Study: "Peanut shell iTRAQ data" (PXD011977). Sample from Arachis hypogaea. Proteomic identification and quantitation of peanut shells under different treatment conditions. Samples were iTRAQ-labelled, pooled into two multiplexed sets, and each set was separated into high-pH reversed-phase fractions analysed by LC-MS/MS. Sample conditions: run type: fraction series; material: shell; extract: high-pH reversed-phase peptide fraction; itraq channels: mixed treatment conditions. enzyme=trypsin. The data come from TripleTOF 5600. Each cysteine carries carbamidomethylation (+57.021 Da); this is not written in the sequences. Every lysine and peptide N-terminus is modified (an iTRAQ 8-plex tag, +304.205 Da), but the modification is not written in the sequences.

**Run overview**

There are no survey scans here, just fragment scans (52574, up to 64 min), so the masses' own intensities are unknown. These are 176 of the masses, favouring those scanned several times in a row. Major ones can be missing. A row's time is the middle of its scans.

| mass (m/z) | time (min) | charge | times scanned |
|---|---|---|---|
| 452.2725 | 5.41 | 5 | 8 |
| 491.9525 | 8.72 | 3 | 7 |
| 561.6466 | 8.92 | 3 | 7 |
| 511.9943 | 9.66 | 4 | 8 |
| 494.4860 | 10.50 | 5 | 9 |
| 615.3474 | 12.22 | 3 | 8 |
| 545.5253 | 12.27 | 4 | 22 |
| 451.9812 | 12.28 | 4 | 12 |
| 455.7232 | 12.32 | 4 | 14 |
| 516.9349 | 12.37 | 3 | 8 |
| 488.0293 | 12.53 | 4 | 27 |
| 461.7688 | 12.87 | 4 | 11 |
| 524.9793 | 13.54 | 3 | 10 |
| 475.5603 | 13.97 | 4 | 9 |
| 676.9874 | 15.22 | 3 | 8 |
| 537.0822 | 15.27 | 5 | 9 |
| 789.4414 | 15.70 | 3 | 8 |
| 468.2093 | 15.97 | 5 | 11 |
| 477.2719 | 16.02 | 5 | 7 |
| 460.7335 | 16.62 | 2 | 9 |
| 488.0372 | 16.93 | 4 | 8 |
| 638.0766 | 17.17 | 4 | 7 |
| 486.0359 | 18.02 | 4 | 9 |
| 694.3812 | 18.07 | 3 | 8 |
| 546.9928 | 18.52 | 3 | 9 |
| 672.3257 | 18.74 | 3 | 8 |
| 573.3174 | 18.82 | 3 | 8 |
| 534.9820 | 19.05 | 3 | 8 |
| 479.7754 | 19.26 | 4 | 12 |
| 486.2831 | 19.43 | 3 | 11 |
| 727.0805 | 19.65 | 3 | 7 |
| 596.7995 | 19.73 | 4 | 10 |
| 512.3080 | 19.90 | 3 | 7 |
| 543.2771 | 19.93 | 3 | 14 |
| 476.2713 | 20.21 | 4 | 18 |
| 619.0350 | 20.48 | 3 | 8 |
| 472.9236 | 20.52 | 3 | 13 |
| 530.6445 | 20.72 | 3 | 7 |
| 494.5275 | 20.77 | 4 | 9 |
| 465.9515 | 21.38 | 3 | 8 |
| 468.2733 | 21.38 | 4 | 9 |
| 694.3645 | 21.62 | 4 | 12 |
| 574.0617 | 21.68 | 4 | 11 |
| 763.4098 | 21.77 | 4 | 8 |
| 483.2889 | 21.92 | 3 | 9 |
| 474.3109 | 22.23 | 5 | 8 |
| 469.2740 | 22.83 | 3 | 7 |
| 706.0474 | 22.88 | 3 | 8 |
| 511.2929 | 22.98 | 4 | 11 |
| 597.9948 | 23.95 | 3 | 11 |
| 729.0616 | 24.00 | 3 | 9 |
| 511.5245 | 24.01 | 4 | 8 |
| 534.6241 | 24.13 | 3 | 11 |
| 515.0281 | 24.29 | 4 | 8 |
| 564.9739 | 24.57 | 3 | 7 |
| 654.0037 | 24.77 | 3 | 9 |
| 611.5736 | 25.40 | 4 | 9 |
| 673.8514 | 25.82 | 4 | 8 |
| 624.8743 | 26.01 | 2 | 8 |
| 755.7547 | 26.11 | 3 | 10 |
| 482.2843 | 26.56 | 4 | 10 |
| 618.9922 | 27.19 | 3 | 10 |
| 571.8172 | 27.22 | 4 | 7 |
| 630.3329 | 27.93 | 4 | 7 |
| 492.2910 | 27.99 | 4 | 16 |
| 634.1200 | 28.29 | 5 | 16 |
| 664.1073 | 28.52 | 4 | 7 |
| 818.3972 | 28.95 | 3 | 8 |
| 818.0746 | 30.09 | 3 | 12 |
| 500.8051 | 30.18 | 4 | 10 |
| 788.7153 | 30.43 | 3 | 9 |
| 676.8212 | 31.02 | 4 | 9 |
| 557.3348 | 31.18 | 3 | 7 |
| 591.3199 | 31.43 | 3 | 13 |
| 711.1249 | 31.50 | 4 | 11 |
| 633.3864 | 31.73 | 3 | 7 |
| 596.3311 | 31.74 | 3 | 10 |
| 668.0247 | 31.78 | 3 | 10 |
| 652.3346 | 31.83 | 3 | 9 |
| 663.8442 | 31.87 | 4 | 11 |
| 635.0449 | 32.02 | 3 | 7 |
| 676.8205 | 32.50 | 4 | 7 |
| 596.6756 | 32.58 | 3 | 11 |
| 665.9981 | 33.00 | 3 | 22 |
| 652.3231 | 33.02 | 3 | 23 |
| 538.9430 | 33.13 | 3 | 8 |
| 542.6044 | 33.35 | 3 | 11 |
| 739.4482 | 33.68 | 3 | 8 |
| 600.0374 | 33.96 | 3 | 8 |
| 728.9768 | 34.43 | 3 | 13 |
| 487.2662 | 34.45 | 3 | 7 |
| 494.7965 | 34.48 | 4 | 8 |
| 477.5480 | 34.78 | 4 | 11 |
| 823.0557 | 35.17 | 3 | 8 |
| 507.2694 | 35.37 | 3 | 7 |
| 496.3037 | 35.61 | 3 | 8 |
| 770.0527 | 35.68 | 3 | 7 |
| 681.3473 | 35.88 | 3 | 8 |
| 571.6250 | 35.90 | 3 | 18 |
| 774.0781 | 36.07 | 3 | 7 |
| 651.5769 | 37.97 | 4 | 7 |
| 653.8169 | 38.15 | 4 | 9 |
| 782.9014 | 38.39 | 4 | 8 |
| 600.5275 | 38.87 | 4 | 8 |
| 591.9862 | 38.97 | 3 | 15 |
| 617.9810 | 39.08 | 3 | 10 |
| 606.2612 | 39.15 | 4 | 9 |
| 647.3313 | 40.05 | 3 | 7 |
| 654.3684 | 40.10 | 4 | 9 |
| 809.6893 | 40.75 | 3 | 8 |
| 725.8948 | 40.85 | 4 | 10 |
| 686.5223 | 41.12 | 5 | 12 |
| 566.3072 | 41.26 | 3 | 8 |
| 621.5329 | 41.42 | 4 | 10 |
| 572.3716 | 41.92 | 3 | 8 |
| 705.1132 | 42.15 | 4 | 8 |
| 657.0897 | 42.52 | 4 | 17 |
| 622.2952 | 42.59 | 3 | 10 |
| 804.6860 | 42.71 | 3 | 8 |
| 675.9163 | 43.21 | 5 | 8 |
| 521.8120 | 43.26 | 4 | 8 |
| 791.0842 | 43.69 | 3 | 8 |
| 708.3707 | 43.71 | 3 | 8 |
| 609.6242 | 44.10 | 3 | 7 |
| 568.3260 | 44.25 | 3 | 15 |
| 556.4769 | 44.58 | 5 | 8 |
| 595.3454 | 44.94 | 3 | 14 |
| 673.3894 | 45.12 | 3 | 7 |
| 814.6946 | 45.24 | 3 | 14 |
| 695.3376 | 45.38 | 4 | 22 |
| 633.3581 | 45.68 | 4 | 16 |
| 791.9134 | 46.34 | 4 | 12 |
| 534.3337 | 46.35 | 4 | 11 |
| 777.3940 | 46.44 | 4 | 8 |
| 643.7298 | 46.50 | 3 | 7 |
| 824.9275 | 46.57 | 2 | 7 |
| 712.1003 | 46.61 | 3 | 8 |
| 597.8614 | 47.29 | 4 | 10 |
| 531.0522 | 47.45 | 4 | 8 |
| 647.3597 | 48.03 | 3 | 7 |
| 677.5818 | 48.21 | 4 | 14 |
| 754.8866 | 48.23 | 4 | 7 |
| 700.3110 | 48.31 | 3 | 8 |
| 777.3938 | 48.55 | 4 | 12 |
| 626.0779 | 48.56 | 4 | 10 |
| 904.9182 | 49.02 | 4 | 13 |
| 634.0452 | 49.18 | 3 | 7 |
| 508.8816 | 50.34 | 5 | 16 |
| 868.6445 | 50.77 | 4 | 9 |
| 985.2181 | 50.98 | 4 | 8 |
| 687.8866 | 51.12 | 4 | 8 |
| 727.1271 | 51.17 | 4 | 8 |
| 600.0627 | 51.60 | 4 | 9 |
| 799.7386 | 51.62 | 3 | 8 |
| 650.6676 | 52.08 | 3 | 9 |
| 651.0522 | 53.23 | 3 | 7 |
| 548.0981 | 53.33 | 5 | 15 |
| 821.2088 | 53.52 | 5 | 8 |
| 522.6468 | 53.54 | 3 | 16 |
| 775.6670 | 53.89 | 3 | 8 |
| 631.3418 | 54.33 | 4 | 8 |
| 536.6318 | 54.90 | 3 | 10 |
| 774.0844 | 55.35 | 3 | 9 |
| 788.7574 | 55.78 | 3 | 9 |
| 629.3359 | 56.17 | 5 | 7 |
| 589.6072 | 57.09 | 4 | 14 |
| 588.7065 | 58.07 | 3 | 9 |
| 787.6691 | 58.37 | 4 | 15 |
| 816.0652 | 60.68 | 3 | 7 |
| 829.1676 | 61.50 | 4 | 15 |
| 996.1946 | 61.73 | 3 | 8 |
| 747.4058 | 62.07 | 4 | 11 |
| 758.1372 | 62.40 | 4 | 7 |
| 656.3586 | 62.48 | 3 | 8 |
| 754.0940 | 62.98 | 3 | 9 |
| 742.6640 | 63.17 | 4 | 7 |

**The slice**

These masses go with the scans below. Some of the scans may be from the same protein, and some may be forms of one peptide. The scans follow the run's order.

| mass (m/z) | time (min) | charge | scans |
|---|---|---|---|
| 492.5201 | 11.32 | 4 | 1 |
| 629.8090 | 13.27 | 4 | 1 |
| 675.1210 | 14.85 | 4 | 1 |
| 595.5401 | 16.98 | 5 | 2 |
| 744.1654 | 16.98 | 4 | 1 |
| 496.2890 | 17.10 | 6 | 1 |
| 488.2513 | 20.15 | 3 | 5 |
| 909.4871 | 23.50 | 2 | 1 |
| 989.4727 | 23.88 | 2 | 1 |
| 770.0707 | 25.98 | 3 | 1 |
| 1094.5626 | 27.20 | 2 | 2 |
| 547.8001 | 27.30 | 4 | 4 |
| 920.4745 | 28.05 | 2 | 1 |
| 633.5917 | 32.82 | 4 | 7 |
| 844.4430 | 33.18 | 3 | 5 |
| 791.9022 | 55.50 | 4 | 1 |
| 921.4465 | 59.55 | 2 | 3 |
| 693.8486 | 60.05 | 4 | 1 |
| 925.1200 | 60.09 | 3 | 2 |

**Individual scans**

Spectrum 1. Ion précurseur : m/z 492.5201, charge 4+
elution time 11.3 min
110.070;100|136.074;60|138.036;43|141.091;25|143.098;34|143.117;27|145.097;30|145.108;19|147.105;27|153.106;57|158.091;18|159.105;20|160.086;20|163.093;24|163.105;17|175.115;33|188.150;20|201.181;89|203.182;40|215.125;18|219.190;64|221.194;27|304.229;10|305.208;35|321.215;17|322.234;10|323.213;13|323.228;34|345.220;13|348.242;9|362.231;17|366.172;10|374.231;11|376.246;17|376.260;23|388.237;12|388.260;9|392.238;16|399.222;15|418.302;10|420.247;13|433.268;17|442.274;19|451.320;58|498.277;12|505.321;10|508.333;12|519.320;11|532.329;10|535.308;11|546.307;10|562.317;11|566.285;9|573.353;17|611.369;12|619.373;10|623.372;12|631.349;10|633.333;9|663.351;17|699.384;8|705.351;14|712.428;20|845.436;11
Interpretation: no confident match

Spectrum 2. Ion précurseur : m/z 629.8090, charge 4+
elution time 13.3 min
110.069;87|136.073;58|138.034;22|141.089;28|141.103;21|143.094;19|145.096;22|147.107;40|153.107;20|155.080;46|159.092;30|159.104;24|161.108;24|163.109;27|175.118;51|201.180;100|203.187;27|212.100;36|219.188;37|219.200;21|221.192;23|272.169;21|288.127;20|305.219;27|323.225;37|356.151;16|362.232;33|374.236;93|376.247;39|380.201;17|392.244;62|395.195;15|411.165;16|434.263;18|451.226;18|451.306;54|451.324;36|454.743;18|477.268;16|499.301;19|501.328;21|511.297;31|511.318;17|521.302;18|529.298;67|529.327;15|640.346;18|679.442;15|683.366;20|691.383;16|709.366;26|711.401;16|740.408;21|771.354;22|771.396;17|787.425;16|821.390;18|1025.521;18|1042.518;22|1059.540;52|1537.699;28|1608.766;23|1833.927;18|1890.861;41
Interpretation: SHPGGPAASEFDWGTGETPRR
Reliability: 0.99
Peak annotations:
| m/z | ion |
|---|---|
| 175.12 | y1+ |
| 529.33 | y4+ |
| 1059.54 | y9+ |
| 1537.70 | y13+ |
| 1608.77 | y14+ |
| 1890.86 | y18+ |
| 392.24 | b1+ |
| 529.30 | b2+ |
| 683.37 | b4+ |
| 740.41 | b5+ |
| 454.74 | b7++ |
| 511.32 | y4-H2O+ |
| 640.35 | y5-H2O+ |
| 1042.52 | y9-NH3+ |
| 511.30 | b2-H2O+ |
| 451.23 | internal PGGPAA |
| 110.07 | imm H |
| 159.09 | imm W |

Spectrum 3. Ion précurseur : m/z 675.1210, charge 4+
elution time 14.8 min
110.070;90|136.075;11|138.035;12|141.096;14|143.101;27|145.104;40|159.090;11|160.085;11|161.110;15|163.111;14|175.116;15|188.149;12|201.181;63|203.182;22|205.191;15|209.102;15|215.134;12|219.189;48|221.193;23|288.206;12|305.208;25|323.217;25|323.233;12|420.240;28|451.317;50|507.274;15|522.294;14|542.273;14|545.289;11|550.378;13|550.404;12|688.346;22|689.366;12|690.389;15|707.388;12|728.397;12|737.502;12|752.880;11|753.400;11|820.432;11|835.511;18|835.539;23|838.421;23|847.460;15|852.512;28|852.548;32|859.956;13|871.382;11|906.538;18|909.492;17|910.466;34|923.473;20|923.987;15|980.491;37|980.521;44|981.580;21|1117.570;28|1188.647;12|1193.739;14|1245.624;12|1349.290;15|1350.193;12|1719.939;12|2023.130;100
Interpretation: KN[Deamidated]EIVFTAPTGEEINNRR
Reliability: 0.40
Peak annotations:
| m/z | ion |
|---|---|
| 175.12 | y1+ |
| 752.88 | y13++ |
| 923.47 | y16++ |
| 737.50 | b1+ |
| 852.55 | b2+ |
| 981.58 | b3+ |
| 1193.74 | b5+ |
| 542.27 | y4-NH3+ |
| 835.51 | b2-NH3+ |

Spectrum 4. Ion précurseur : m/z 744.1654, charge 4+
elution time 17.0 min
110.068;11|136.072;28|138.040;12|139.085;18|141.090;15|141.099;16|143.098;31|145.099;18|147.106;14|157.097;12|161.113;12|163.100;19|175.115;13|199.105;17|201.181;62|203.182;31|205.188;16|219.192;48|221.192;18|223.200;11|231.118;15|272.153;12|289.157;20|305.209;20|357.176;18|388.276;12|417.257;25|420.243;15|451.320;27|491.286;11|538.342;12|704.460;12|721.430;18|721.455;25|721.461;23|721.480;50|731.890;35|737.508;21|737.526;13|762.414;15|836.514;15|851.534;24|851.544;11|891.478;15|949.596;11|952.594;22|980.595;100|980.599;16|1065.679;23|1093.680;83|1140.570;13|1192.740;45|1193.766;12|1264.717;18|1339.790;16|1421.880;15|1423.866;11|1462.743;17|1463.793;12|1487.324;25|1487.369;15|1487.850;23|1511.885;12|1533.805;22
Interpretation: KNEIVFTAPTGEEIN[Deamidated]NRK
Reliability: 0.85
Peak annotations:
| m/z | ion |
|---|---|
| 451.32 | y1+ |
| 721.46 | y3+ |
| 731.89 | y10++ |
| 1533.81 | y11+ |
| 891.48 | y13++ |
| 737.51 | b1+ |
| 851.54 | b2+ |
| 980.60 | b3+ |
| 1093.68 | b4+ |
| 1192.74 | b5+ |
| 1339.79 | b6+ |
| 1511.89 | b8+ |
| 538.34 | b4-H2O++ |
| 1423.87 | b7-NH3+ |
| 952.59 | a3+ |
| 1065.68 | a4+ |
| 357.18 | internal NEI |
| 305.21 | cleaved tag |

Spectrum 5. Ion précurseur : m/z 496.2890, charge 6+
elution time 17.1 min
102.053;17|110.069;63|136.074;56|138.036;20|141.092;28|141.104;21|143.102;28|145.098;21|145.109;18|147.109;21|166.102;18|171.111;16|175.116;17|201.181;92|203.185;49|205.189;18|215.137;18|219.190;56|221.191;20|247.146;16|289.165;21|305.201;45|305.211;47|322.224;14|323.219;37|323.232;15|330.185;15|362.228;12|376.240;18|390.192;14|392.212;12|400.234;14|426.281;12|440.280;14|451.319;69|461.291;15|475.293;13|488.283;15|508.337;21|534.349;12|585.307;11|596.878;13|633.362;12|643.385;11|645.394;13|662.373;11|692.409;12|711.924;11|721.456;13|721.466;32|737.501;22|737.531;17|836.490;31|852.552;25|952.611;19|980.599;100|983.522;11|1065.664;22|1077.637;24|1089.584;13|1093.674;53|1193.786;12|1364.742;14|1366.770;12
Against scan 4, the neutral mass is about 0.94 Da lighter. Recurring here: that scan's b3+, b4+, y1+ and y3+.
Interpretation: KNEIVFTAPTGEEINNRK
Reliability: 0.99
Peak annotations:
| m/z | ion |
|---|---|
| 451.32 | y1+ |
| 721.47 | y3+ |
| 1077.64 | y6+ |
| 1364.74 | y9+ |
| 426.28 | b2++ |
| 980.60 | b3+ |
| 1093.67 | b4+ |
| 596.88 | b5++ |
| 711.92 | b7-H2O++ |
| 952.61 | a3+ |
| 305.21 | cleaved tag |

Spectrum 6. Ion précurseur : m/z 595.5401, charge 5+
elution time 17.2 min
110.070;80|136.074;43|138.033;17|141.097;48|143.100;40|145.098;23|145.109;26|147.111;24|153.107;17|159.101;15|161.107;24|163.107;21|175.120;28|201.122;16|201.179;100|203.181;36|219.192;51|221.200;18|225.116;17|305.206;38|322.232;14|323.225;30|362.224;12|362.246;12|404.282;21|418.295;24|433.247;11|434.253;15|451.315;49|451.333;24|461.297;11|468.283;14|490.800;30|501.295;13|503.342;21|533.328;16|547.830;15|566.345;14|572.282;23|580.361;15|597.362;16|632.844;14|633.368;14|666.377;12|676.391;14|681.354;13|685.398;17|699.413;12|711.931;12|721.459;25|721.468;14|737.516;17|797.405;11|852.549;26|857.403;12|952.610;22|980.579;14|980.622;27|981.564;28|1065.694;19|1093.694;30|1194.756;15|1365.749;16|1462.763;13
Interpretation: KNEIVFTAPTGEEIN[Deamidated]NRK
Reliability: 0.30
Also possible: KNEIVFTAPTGEEINNRK at M+1, 0.10
The 1 Da shift has two readings: isotope or deamidation.
Peak annotations, taking the likeliest candidate:
| m/z | ion |
|---|---|
| 451.32 | y1+ |
| 721.46 | y3+ |
| 632.84 | y8++ |
| 1365.75 | y9+ |
| 1462.76 | y10+ |
| 737.52 | b1+ |
| 980.58 | b3+ |
| 490.80 | b3++ |
| 1093.69 | b4+ |
| 711.93 | b7-H2O++ |
| 952.61 | a3+ |

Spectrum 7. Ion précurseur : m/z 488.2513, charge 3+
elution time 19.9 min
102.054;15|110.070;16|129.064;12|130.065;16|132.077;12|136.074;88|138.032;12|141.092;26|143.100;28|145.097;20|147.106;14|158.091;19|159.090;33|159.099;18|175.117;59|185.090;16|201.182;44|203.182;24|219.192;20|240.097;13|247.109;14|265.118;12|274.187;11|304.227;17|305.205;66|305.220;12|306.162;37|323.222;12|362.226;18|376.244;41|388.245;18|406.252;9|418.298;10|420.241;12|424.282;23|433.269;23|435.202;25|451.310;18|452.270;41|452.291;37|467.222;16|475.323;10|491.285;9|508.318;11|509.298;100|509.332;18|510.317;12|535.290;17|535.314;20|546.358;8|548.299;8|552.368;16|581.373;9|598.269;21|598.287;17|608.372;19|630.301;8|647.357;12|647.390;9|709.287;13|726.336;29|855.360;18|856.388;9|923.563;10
Interpretation: FRQEYEMR
Reliability: 0.95
Peak annotations:
| m/z | ion |
|---|---|
| 175.12 | y1+ |
| 306.16 | y2+ |
| 435.20 | y3+ |
| 598.27 | y4+ |
| 855.36 | y6+ |
| 608.37 | b2+ |
| 158.09 | y1-NH3+ |
| 709.29 | y5-H2O+ |
| 424.28 | a1+ |
| 102.05 | imm E |
| 136.07 | imm Y |

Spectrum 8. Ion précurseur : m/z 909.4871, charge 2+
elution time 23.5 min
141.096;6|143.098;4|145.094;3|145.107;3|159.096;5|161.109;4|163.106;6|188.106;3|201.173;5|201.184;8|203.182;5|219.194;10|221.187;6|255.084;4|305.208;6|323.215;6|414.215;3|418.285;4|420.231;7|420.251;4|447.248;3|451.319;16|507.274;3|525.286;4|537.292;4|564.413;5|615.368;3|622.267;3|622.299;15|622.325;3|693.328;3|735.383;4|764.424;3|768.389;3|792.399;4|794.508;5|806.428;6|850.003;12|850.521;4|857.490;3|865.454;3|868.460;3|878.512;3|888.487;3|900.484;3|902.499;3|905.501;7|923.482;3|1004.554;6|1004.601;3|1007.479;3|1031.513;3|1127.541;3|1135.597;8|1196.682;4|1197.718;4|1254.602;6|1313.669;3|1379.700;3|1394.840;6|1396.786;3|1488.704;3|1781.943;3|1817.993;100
Interpretation: DSN[Deamidated]AVMTMVIK
Reliability: 0.99
Peak annotations:
| m/z | ion |
|---|---|
| 451.32 | y1+ |
| 564.41 | y2+ |
| 794.51 | y4+ |
| 1196.68 | y8+ |
| 420.23 | b1+ |
| 507.27 | b2+ |
| 622.30 | b3+ |
| 693.33 | b4+ |
| 792.40 | b5+ |
| 1254.60 | b9+ |
| 1007.48 | b7-NH3+ |
| 900.48 | parent-H2O++ |
| 1817.99 | parent+ |

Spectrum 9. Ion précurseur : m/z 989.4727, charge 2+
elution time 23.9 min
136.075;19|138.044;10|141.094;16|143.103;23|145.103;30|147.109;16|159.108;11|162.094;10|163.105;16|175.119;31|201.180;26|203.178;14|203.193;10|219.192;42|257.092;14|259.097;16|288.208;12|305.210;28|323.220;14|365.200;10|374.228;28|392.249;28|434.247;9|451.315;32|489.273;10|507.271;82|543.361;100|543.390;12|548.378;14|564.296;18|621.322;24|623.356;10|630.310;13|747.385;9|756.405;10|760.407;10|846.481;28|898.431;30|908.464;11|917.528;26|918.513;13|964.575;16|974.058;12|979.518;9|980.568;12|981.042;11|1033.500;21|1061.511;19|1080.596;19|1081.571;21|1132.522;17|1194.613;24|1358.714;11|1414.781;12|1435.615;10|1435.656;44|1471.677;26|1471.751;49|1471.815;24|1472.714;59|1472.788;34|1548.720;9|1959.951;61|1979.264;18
Interpretation: SDGGYNYASTDLAALR
Reliability: 0.99
Peak annotations:
| m/z | ion |
|---|---|
| 175.12 | y1+ |
| 288.21 | y2+ |
| 543.36 | y5+ |
| 846.48 | y8+ |
| 917.53 | y9+ |
| 1194.61 | y11+ |
| 1471.75 | y14+ |
| 392.25 | b1+ |
| 507.27 | b2+ |
| 564.30 | b3+ |
| 621.32 | b4+ |
| 898.43 | b6+ |
| 1132.52 | b8+ |
| 1435.62 | b11+ |
| 1548.72 | b12+ |
| 489.27 | b2-H2O+ |
| 136.08 | imm Y |

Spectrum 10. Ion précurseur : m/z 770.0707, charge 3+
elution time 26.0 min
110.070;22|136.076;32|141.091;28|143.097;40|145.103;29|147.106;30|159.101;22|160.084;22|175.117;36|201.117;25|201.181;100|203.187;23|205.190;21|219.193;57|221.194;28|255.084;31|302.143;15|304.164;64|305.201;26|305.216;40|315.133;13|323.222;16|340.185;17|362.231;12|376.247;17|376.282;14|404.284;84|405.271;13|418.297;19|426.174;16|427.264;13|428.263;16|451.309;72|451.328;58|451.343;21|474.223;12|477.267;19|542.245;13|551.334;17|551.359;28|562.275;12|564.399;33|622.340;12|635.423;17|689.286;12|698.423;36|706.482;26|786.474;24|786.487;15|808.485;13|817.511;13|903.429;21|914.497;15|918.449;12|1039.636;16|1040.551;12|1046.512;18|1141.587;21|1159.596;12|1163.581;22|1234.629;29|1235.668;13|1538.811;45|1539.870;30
Interpretation: VFFTN[Deamidated]SGTEANEAAIK
Reliability: 0.85
Peak annotations:
| m/z | ion |
|---|---|
| 564.40 | y2+ |
| 706.48 | y4+ |
| 404.28 | b1+ |
| 551.36 | b2+ |
| 698.42 | b3+ |
| 914.50 | b5+ |
| 1159.60 | b8+ |
| 817.51 | y5-H2O+ |
| 1040.55 | b7-H2O+ |
| 1141.59 | b8-H2O+ |
| 305.22 | cleaved tag |

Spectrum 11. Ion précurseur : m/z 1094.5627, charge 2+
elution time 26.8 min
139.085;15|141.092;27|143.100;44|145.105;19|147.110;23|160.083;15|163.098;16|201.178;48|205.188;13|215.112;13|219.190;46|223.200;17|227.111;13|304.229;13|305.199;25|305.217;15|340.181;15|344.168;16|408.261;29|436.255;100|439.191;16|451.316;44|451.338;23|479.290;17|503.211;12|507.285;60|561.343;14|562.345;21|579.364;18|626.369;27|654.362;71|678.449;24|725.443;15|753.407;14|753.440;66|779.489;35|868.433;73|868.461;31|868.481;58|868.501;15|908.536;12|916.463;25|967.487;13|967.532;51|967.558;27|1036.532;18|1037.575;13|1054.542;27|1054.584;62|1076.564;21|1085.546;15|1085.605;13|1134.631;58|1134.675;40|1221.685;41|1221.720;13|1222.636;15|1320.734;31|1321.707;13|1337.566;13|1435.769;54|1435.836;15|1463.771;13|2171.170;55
Interpretation: MAFVDVSPEETVQK
Reliability: 0.99
Peak annotations:
| m/z | ion |
|---|---|
| 451.32 | y1+ |
| 678.45 | y3+ |
| 779.49 | y4+ |
| 908.54 | y5+ |
| 1037.58 | y6+ |
| 1134.63 | y7+ |
| 1221.69 | y8+ |
| 1320.73 | y9+ |
| 1435.77 | y10+ |
| 436.26 | b1+ |
| 507.29 | b2+ |
| 654.36 | b3+ |
| 753.44 | b4+ |
| 868.46 | b5+ |
| 967.53 | b6+ |
| 1054.54 | b7+ |
| 562.35 | y2-NH3+ |
| 1036.53 | b7-H2O+ |
| 408.26 | a1+ |
| 479.29 | a2+ |
| 626.37 | a3+ |
| 1085.61 | parent-H2O++ |

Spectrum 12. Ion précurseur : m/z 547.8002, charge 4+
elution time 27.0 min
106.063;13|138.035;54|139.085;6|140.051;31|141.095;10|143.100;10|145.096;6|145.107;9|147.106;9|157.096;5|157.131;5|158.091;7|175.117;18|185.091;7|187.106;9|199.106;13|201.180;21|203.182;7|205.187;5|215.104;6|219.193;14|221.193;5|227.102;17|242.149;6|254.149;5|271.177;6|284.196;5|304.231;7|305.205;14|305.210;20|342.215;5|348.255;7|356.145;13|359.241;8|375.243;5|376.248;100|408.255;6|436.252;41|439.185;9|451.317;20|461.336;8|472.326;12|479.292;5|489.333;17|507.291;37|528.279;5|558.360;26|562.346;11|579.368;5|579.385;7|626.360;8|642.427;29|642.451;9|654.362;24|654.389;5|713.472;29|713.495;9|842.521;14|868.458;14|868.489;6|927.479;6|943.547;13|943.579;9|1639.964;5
The same neutral mass as scan 11, in a different charge state and at about the same time. The peaks in common include that scan's b1+, b2+, b3+, b5+ and y1+.
Interpretation: MAFVDVSPEETVQK
Reliability: 0.90
Peak annotations:
| m/z | ion |
|---|---|
| 451.32 | y1+ |
| 579.39 | y2+ |
| 436.25 | b1+ |
| 507.29 | b2+ |
| 654.36 | b3+ |
| 868.46 | b5+ |
| 562.35 | y2-NH3+ |
| 408.26 | a1+ |
| 479.29 | a2+ |
| 626.36 | a3+ |

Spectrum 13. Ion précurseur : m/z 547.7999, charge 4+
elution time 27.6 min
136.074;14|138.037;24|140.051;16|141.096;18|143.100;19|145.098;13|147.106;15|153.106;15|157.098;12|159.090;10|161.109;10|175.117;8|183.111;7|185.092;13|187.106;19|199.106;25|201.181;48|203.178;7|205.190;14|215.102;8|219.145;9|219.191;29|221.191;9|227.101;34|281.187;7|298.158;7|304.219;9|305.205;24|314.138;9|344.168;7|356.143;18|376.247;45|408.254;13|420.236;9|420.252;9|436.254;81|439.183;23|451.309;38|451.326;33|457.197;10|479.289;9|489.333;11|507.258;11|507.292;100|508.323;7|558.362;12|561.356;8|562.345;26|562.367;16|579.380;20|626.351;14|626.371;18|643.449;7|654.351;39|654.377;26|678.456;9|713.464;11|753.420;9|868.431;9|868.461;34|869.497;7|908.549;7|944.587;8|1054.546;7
The same precursor as scan 12. Recurring here: that scan's b1+, b2+, b3+, b5+, y1+ and y2+.
Interpretation: MAFVDVSPEETVQK
Reliability: 0.99
Peak annotations:
| m/z | ion |
|---|---|
| 451.33 | y1+ |
| 579.38 | y2+ |
| 678.46 | y3+ |
| 908.55 | y5+ |
| 436.25 | b1+ |
| 507.29 | b2+ |
| 654.35 | b3+ |
| 753.42 | b4+ |
| 868.46 | b5+ |
| 1054.55 | b7+ |
| 562.35 | y2-NH3+ |
| 408.25 | a1+ |
| 479.29 | a2+ |
| 626.37 | a3+ |
| 314.14 | internal SPE |
| 457.20 | internal PEET |

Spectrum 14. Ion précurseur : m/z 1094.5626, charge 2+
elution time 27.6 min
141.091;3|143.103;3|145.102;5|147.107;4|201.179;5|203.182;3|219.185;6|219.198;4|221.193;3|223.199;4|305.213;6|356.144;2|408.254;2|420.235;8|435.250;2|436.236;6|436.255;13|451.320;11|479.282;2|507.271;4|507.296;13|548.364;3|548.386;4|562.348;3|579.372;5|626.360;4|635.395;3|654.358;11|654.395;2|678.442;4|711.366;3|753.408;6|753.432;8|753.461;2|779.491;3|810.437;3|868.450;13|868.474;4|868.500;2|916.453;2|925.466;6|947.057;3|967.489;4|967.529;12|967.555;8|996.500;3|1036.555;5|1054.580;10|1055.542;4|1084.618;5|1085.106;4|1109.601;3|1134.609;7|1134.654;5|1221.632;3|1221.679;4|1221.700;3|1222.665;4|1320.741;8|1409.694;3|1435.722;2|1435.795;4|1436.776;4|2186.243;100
The same precursor as scan 11. Shared peaks include scan 11's b5+, b6+, y1+, y3+, y4+, y7+, y8+ and y9+.
Interpretation: MAFVDVSPEETVQK
Reliability: 0.99
Peak annotations:
| m/z | ion |
|---|---|
| 451.32 | y1+ |
| 579.37 | y2+ |
| 678.44 | y3+ |
| 779.49 | y4+ |
| 1134.61 | y7+ |
| 1221.68 | y8+ |
| 1320.74 | y9+ |
| 436.26 | b1+ |
| 507.30 | b2+ |
| 654.36 | b3+ |
| 753.43 | b4+ |
| 868.45 | b5+ |
| 967.53 | b6+ |
| 1409.69 | b10+ |
| 562.35 | y2-NH3+ |
| 1036.56 | b7-H2O+ |
| 408.25 | a1+ |
| 626.36 | a3+ |
| 356.14 | internal PEE |
| 305.21 | cleaved tag |

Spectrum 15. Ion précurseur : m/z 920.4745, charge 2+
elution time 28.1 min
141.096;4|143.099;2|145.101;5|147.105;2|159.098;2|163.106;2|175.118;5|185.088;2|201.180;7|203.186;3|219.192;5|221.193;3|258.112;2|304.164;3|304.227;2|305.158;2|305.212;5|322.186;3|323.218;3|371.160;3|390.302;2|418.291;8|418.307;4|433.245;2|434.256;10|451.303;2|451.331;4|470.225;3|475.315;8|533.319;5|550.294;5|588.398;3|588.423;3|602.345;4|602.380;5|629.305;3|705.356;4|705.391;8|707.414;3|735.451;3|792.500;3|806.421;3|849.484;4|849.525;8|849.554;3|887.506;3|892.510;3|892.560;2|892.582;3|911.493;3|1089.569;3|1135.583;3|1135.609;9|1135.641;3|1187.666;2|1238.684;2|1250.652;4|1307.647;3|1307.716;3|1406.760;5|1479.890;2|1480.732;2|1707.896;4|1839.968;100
Interpretation: EVGN[Deamidated]TFGIDSQVLR
Reliability: 0.75
Peak annotations:
| m/z | ion |
|---|---|
| 175.12 | y1+ |
| 887.51 | y8+ |
| 1135.61 | y10+ |
| 1250.65 | y11+ |
| 1307.65 | y12+ |
| 434.26 | b1+ |
| 533.32 | b2+ |
| 806.42 | b5+ |
| 911.49 | parent-H2O++ |
| 1839.97 | parent+ |
| 305.21 | cleaved tag |

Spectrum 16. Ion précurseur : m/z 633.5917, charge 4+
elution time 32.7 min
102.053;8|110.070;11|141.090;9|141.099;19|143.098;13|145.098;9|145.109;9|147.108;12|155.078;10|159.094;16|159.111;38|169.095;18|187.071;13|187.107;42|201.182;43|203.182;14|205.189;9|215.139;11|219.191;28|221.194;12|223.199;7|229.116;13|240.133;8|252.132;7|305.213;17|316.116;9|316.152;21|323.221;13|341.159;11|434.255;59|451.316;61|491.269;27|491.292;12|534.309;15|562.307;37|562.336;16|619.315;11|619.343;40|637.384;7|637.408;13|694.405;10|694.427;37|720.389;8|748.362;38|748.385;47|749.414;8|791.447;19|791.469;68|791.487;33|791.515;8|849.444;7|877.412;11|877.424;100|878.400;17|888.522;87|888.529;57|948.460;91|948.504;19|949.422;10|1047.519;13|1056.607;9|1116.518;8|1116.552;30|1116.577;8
Interpretation: EGAGEEAVSVELPAPPGWK
Reliability: 0.99
Peak annotations:
| m/z | ion |
|---|---|
| 451.32 | y1+ |
| 637.41 | y2+ |
| 694.43 | y3+ |
| 791.47 | y4+ |
| 888.52 | y5+ |
| 1056.61 | y7+ |
| 434.26 | b1+ |
| 491.27 | b2+ |
| 562.31 | b3+ |
| 619.34 | b4+ |
| 748.39 | b5+ |
| 877.42 | b6+ |
| 948.46 | b7+ |
| 1047.52 | b8+ |
| 948.50 | y15-NH3++ |
| 1116.55 | b9-H2O+ |
| 534.31 | a3+ |
| 159.11 | internal VS-CO |
| 187.07 | internal GE |
| 187.11 | internal VS |
| 229.12 | internal VE |
| 252.13 | internal PPG |
| 316.12 | internal GEE |
| 316.15 | internal SVE |
| 341.16 | internal PGW |
| 159.09 | imm W |
| 305.21 | cleaved tag |

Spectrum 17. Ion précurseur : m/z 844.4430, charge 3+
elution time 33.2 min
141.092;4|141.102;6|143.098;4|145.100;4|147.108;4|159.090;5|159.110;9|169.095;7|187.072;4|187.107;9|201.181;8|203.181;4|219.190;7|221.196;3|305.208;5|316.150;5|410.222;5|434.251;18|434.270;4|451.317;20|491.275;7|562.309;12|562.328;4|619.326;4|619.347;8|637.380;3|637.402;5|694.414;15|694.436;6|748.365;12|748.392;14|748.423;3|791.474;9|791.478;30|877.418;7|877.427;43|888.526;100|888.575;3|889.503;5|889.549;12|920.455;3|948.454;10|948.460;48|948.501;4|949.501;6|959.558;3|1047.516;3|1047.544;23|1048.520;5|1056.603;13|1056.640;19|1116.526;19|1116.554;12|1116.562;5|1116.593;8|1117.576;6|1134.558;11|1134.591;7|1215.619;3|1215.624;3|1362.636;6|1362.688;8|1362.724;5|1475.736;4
Same neutral mass as scan 16, at another charge and at about the same time. The peaks in common include scan 16's b7+, b8+, y1+, y2+, y3+, y4+, y5+ and y7+.
Interpretation: EGAGEEAVSVELPAPPGWK
Reliability: 0.99
Peak annotations:
| m/z | ion |
|---|---|
| 451.32 | y1+ |
| 637.40 | y2+ |
| 694.41 | y3+ |
| 791.47 | y4+ |
| 888.53 | y5+ |
| 959.56 | y6+ |
| 1056.60 | y7+ |
| 434.25 | b1+ |
| 491.28 | b2+ |
| 562.31 | b3+ |
| 619.33 | b4+ |
| 748.37 | b5+ |
| 877.42 | b6+ |
| 948.46 | b7+ |
| 1047.52 | b8+ |
| 1134.56 | b9+ |
| 1362.69 | b11+ |
| 1475.74 | b12+ |
| 948.50 | y15-NH3++ |
| 1116.55 | b9-H2O+ |
| 1215.62 | b10-H2O+ |
| 920.46 | a7+ |
| 141.10 | internal PA-CO |
| 169.10 | internal PA |
| 187.07 | internal GE |
| 187.11 | internal VS |
| 316.15 | internal SVE |
| 159.09 | imm W |

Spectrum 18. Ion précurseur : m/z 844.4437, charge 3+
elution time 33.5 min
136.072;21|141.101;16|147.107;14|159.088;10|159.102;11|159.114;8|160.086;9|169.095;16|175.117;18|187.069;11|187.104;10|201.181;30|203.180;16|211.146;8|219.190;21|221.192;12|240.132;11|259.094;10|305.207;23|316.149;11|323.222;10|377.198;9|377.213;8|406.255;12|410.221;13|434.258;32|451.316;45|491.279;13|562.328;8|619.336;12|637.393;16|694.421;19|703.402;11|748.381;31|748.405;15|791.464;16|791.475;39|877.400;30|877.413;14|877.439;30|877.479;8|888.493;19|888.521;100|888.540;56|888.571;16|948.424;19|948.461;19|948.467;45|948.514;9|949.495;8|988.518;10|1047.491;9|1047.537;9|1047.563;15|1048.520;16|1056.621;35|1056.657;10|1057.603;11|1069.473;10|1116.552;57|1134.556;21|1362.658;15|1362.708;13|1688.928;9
The same precursor as scan 17 and at about the same time. The peaks in common include scan 17's b9+, b11+, y1+, y2+, y3+, y4+, y5+ and y7+.
Interpretation: EGAGEEAVSVELPAPPGWK
Reliability: 0.99
Peak annotations:
| m/z | ion |
|---|---|
| 451.32 | y1+ |
| 637.39 | y2+ |
| 694.42 | y3+ |
| 791.48 | y4+ |
| 888.52 | y5+ |
| 1056.62 | y7+ |
| 434.26 | b1+ |
| 491.28 | b2+ |
| 619.34 | b4+ |
| 748.38 | b5+ |
| 877.41 | b6+ |
| 948.46 | b7+ |
| 1047.54 | b8+ |
| 1134.56 | b9+ |
| 1362.66 | b11+ |
| 948.51 | y15-NH3++ |
| 1116.55 | b9-H2O+ |
| 406.26 | a1+ |
| 211.15 | internal LP |
| 259.09 | internal EE |
| 316.15 | internal SVE |

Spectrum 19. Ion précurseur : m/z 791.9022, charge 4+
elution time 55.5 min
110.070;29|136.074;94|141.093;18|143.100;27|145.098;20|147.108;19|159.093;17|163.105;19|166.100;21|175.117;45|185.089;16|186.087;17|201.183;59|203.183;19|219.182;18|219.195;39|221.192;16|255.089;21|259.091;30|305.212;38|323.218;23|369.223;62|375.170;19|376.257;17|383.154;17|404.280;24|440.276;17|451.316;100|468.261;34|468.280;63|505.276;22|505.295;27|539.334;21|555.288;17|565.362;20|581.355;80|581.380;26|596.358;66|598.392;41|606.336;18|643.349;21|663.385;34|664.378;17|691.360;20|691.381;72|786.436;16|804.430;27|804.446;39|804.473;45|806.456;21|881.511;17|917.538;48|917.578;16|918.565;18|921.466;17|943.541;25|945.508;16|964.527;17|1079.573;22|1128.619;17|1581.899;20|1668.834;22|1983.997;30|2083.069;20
Interpretation: AEWIIYVTDVGQQ[Deamidated]QHFDMVFK at M+1
Reliability: 0.35
Also possible: AEWIIYVTDVGQ[Deamidated]QQHFDMVFK at M+1, 0.30; AEWIIYVTDVGQQ[Deamidated]Q[Deamidated]HFDMVFK, 0.05; AEWIIYVTDVGQ[Deamidated]QQ[Deamidated]HFDMVFK, 0.05
Peak annotations, taking the likeliest candidate:
| m/z | ion |
|---|---|
| 451.32 | y1+ |
| 598.39 | y2+ |
| 376.26 | b1+ |
| 505.30 | b2+ |
| 691.38 | b3+ |
| 804.45 | b4+ |
| 917.54 | b5+ |
| 581.36 | y2-NH3+ |
| 786.44 | b4-H2O+ |
| 663.39 | a3+ |
| 110.07 | imm H |
| 136.07 | imm Y |
| 159.09 | imm W |
| 305.21 | cleaved tag |

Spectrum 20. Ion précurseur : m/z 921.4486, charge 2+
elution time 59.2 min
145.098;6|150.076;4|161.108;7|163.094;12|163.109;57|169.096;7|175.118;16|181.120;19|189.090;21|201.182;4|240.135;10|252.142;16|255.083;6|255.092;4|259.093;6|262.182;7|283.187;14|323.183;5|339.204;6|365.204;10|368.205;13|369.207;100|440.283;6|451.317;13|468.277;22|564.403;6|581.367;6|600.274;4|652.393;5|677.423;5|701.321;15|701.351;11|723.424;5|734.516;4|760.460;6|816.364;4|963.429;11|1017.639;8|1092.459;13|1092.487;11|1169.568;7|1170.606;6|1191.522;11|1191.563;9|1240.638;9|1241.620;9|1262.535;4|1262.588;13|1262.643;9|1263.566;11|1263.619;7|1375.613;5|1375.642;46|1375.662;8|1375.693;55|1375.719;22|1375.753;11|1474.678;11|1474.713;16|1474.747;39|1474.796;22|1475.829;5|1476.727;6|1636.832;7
Interpretation: none found

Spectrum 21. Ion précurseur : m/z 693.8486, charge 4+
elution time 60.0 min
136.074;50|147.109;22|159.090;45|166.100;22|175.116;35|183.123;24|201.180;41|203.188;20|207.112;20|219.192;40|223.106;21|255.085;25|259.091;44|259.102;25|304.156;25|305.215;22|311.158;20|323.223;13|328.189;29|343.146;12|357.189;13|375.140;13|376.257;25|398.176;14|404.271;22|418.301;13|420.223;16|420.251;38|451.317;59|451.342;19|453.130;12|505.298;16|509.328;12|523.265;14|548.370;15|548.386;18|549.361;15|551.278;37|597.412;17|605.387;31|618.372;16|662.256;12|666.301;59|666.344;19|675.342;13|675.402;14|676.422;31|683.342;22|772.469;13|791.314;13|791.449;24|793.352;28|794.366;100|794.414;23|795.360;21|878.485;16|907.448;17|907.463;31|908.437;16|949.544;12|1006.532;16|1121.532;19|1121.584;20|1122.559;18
Interpretation: DMDQLVDVISSWMASNAGPK
Reliability: 0.99
Peak annotations:
| m/z | ion |
|---|---|
| 451.32 | y1+ |
| 548.37 | y2+ |
| 605.39 | y3+ |
| 676.42 | y4+ |
| 551.28 | b2+ |
| 666.30 | b3+ |
| 794.37 | b4+ |
| 907.45 | b5+ |
| 1006.53 | b6+ |
| 1121.53 | b7+ |
| 159.09 | imm W |

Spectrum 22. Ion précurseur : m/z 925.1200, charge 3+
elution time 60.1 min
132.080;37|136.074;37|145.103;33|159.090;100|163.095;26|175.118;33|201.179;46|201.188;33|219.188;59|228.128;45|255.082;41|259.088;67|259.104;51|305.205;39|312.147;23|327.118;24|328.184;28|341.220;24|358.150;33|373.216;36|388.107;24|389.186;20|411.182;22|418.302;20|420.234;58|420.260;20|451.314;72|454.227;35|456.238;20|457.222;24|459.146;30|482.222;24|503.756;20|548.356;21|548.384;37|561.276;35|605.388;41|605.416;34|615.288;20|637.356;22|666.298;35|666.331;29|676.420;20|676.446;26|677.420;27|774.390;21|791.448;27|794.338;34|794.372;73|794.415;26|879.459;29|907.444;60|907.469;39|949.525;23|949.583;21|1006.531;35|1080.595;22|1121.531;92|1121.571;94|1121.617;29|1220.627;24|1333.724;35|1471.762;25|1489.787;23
Relative to scan 21, this peptide measures about 0.97 Da heavier. The peaks in common include scan 21's b3+, b4+, b5+, b6+, b7+, y1+, y3+ and y4+.
Interpretation: DMDQLVDVISSWMASN[Deamidated]AGPK
Reliability: 0.98
Peak annotations:
| m/z | ion |
|---|---|
| 451.31 | y1+ |
| 548.36 | y2+ |
| 605.39 | y3+ |
| 676.42 | y4+ |
| 791.45 | y5+ |
| 949.53 | y7+ |
| 420.23 | b1+ |
| 666.30 | b3+ |
| 794.37 | b4+ |
| 907.44 | b5+ |
| 1006.53 | b6+ |
| 1121.53 | b7+ |
| 1220.63 | b8+ |
| 328.18 | internal LVD |
| 159.09 | imm W |

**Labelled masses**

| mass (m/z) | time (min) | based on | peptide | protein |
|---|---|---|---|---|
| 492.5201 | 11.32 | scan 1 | not assigned | - |
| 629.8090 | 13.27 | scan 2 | SHPGGPAASEFDWGTGETPRR | MBD domain-containing protein (A0A445AW10) |
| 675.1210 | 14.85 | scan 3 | KN[Deamidated]EIVFTAPTGEEINNRR (only a guess) | MBD domain-containing protein (A0A445AW10), if the peptide is right |
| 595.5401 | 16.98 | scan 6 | KNEIVFTAPTGEEIN[Deamidated]NRK (only a guess) | a variant or close relative of MBD domain-containing protein (A0A445AW10), if the peptide is right |
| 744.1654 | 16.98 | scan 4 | KNEIVFTAPTGEEIN[Deamidated]NRK | a variant or close relative of MBD domain-containing protein (A0A445AW10) |
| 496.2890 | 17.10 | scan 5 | KNEIVFTAPTGEEINNRK | a variant or close relative of MBD domain-containing protein (A0A445AW10) |
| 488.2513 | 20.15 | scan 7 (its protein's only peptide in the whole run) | FRQEYEMR | t-SNARE coiled-coil homology domain-containing protein (A0A445CIZ1) (rests on one peptide) |
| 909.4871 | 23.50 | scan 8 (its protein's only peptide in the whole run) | DSN[Deamidated]AVMTMVIK | Translation initiation factor eIF2B subunit epsilon (A0A445CNQ1) (rests on one peptide) |
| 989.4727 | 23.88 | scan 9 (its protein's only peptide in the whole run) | SDGGYNYASTDLAALR | a variant or close relative of arginine--tRNA ligase (A0A444YC37) (rests on one peptide) |
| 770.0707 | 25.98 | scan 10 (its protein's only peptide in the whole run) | VFFTN[Deamidated]SGTEANEAAIK | acetylornithine transaminase (A0A444XDG6) (rests on one peptide) |
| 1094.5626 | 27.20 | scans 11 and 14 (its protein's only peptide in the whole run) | MAFVDVSPEETVQK | Protein TIC 40, chloroplastic (A0A445EVK2) (rests on one peptide) |
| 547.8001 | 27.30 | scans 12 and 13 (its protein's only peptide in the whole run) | MAFVDVSPEETVQK | Protein TIC 40, chloroplastic (A0A445EVK2) (rests on one peptide) |
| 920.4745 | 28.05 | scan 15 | EVGN[Deamidated]TFGIDSQVLR (uncertain) | Uncharacterized protein (A0A445ALZ0), if the peptide is right |
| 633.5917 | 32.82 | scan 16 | EGAGEEAVSVELPAPPGWK | MBD domain-containing protein (A0A445AW10) |
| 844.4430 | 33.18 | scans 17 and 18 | EGAGEEAVSVELPAPPGWK | MBD domain-containing protein (A0A445AW10) |
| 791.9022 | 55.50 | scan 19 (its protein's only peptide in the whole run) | AEWIIYVTDVGQQ[Deamidated]QHFDMVFK at M+1 (only a guess) | arginine--tRNA ligase (A0A444YC37), if the peptide is right (rests on one peptide) |
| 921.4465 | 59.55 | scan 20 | not assigned | - |
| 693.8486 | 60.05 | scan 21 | DMDQLVDVISSWMASNAGPK | Uncharacterized protein (A0A445ALZ0) |
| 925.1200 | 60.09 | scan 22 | DMDQLVDVISSWMASN[Deamidated]AGPK | Uncharacterized protein (A0A445ALZ0) |

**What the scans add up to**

- Scans 2, 4, 5, 16, 17 and 18: 3 peptides of MBD domain-containing protein (Ahy_B01g055378, A0A445AW10) or of its close relatives. Scans 3 and 6 may belong here too.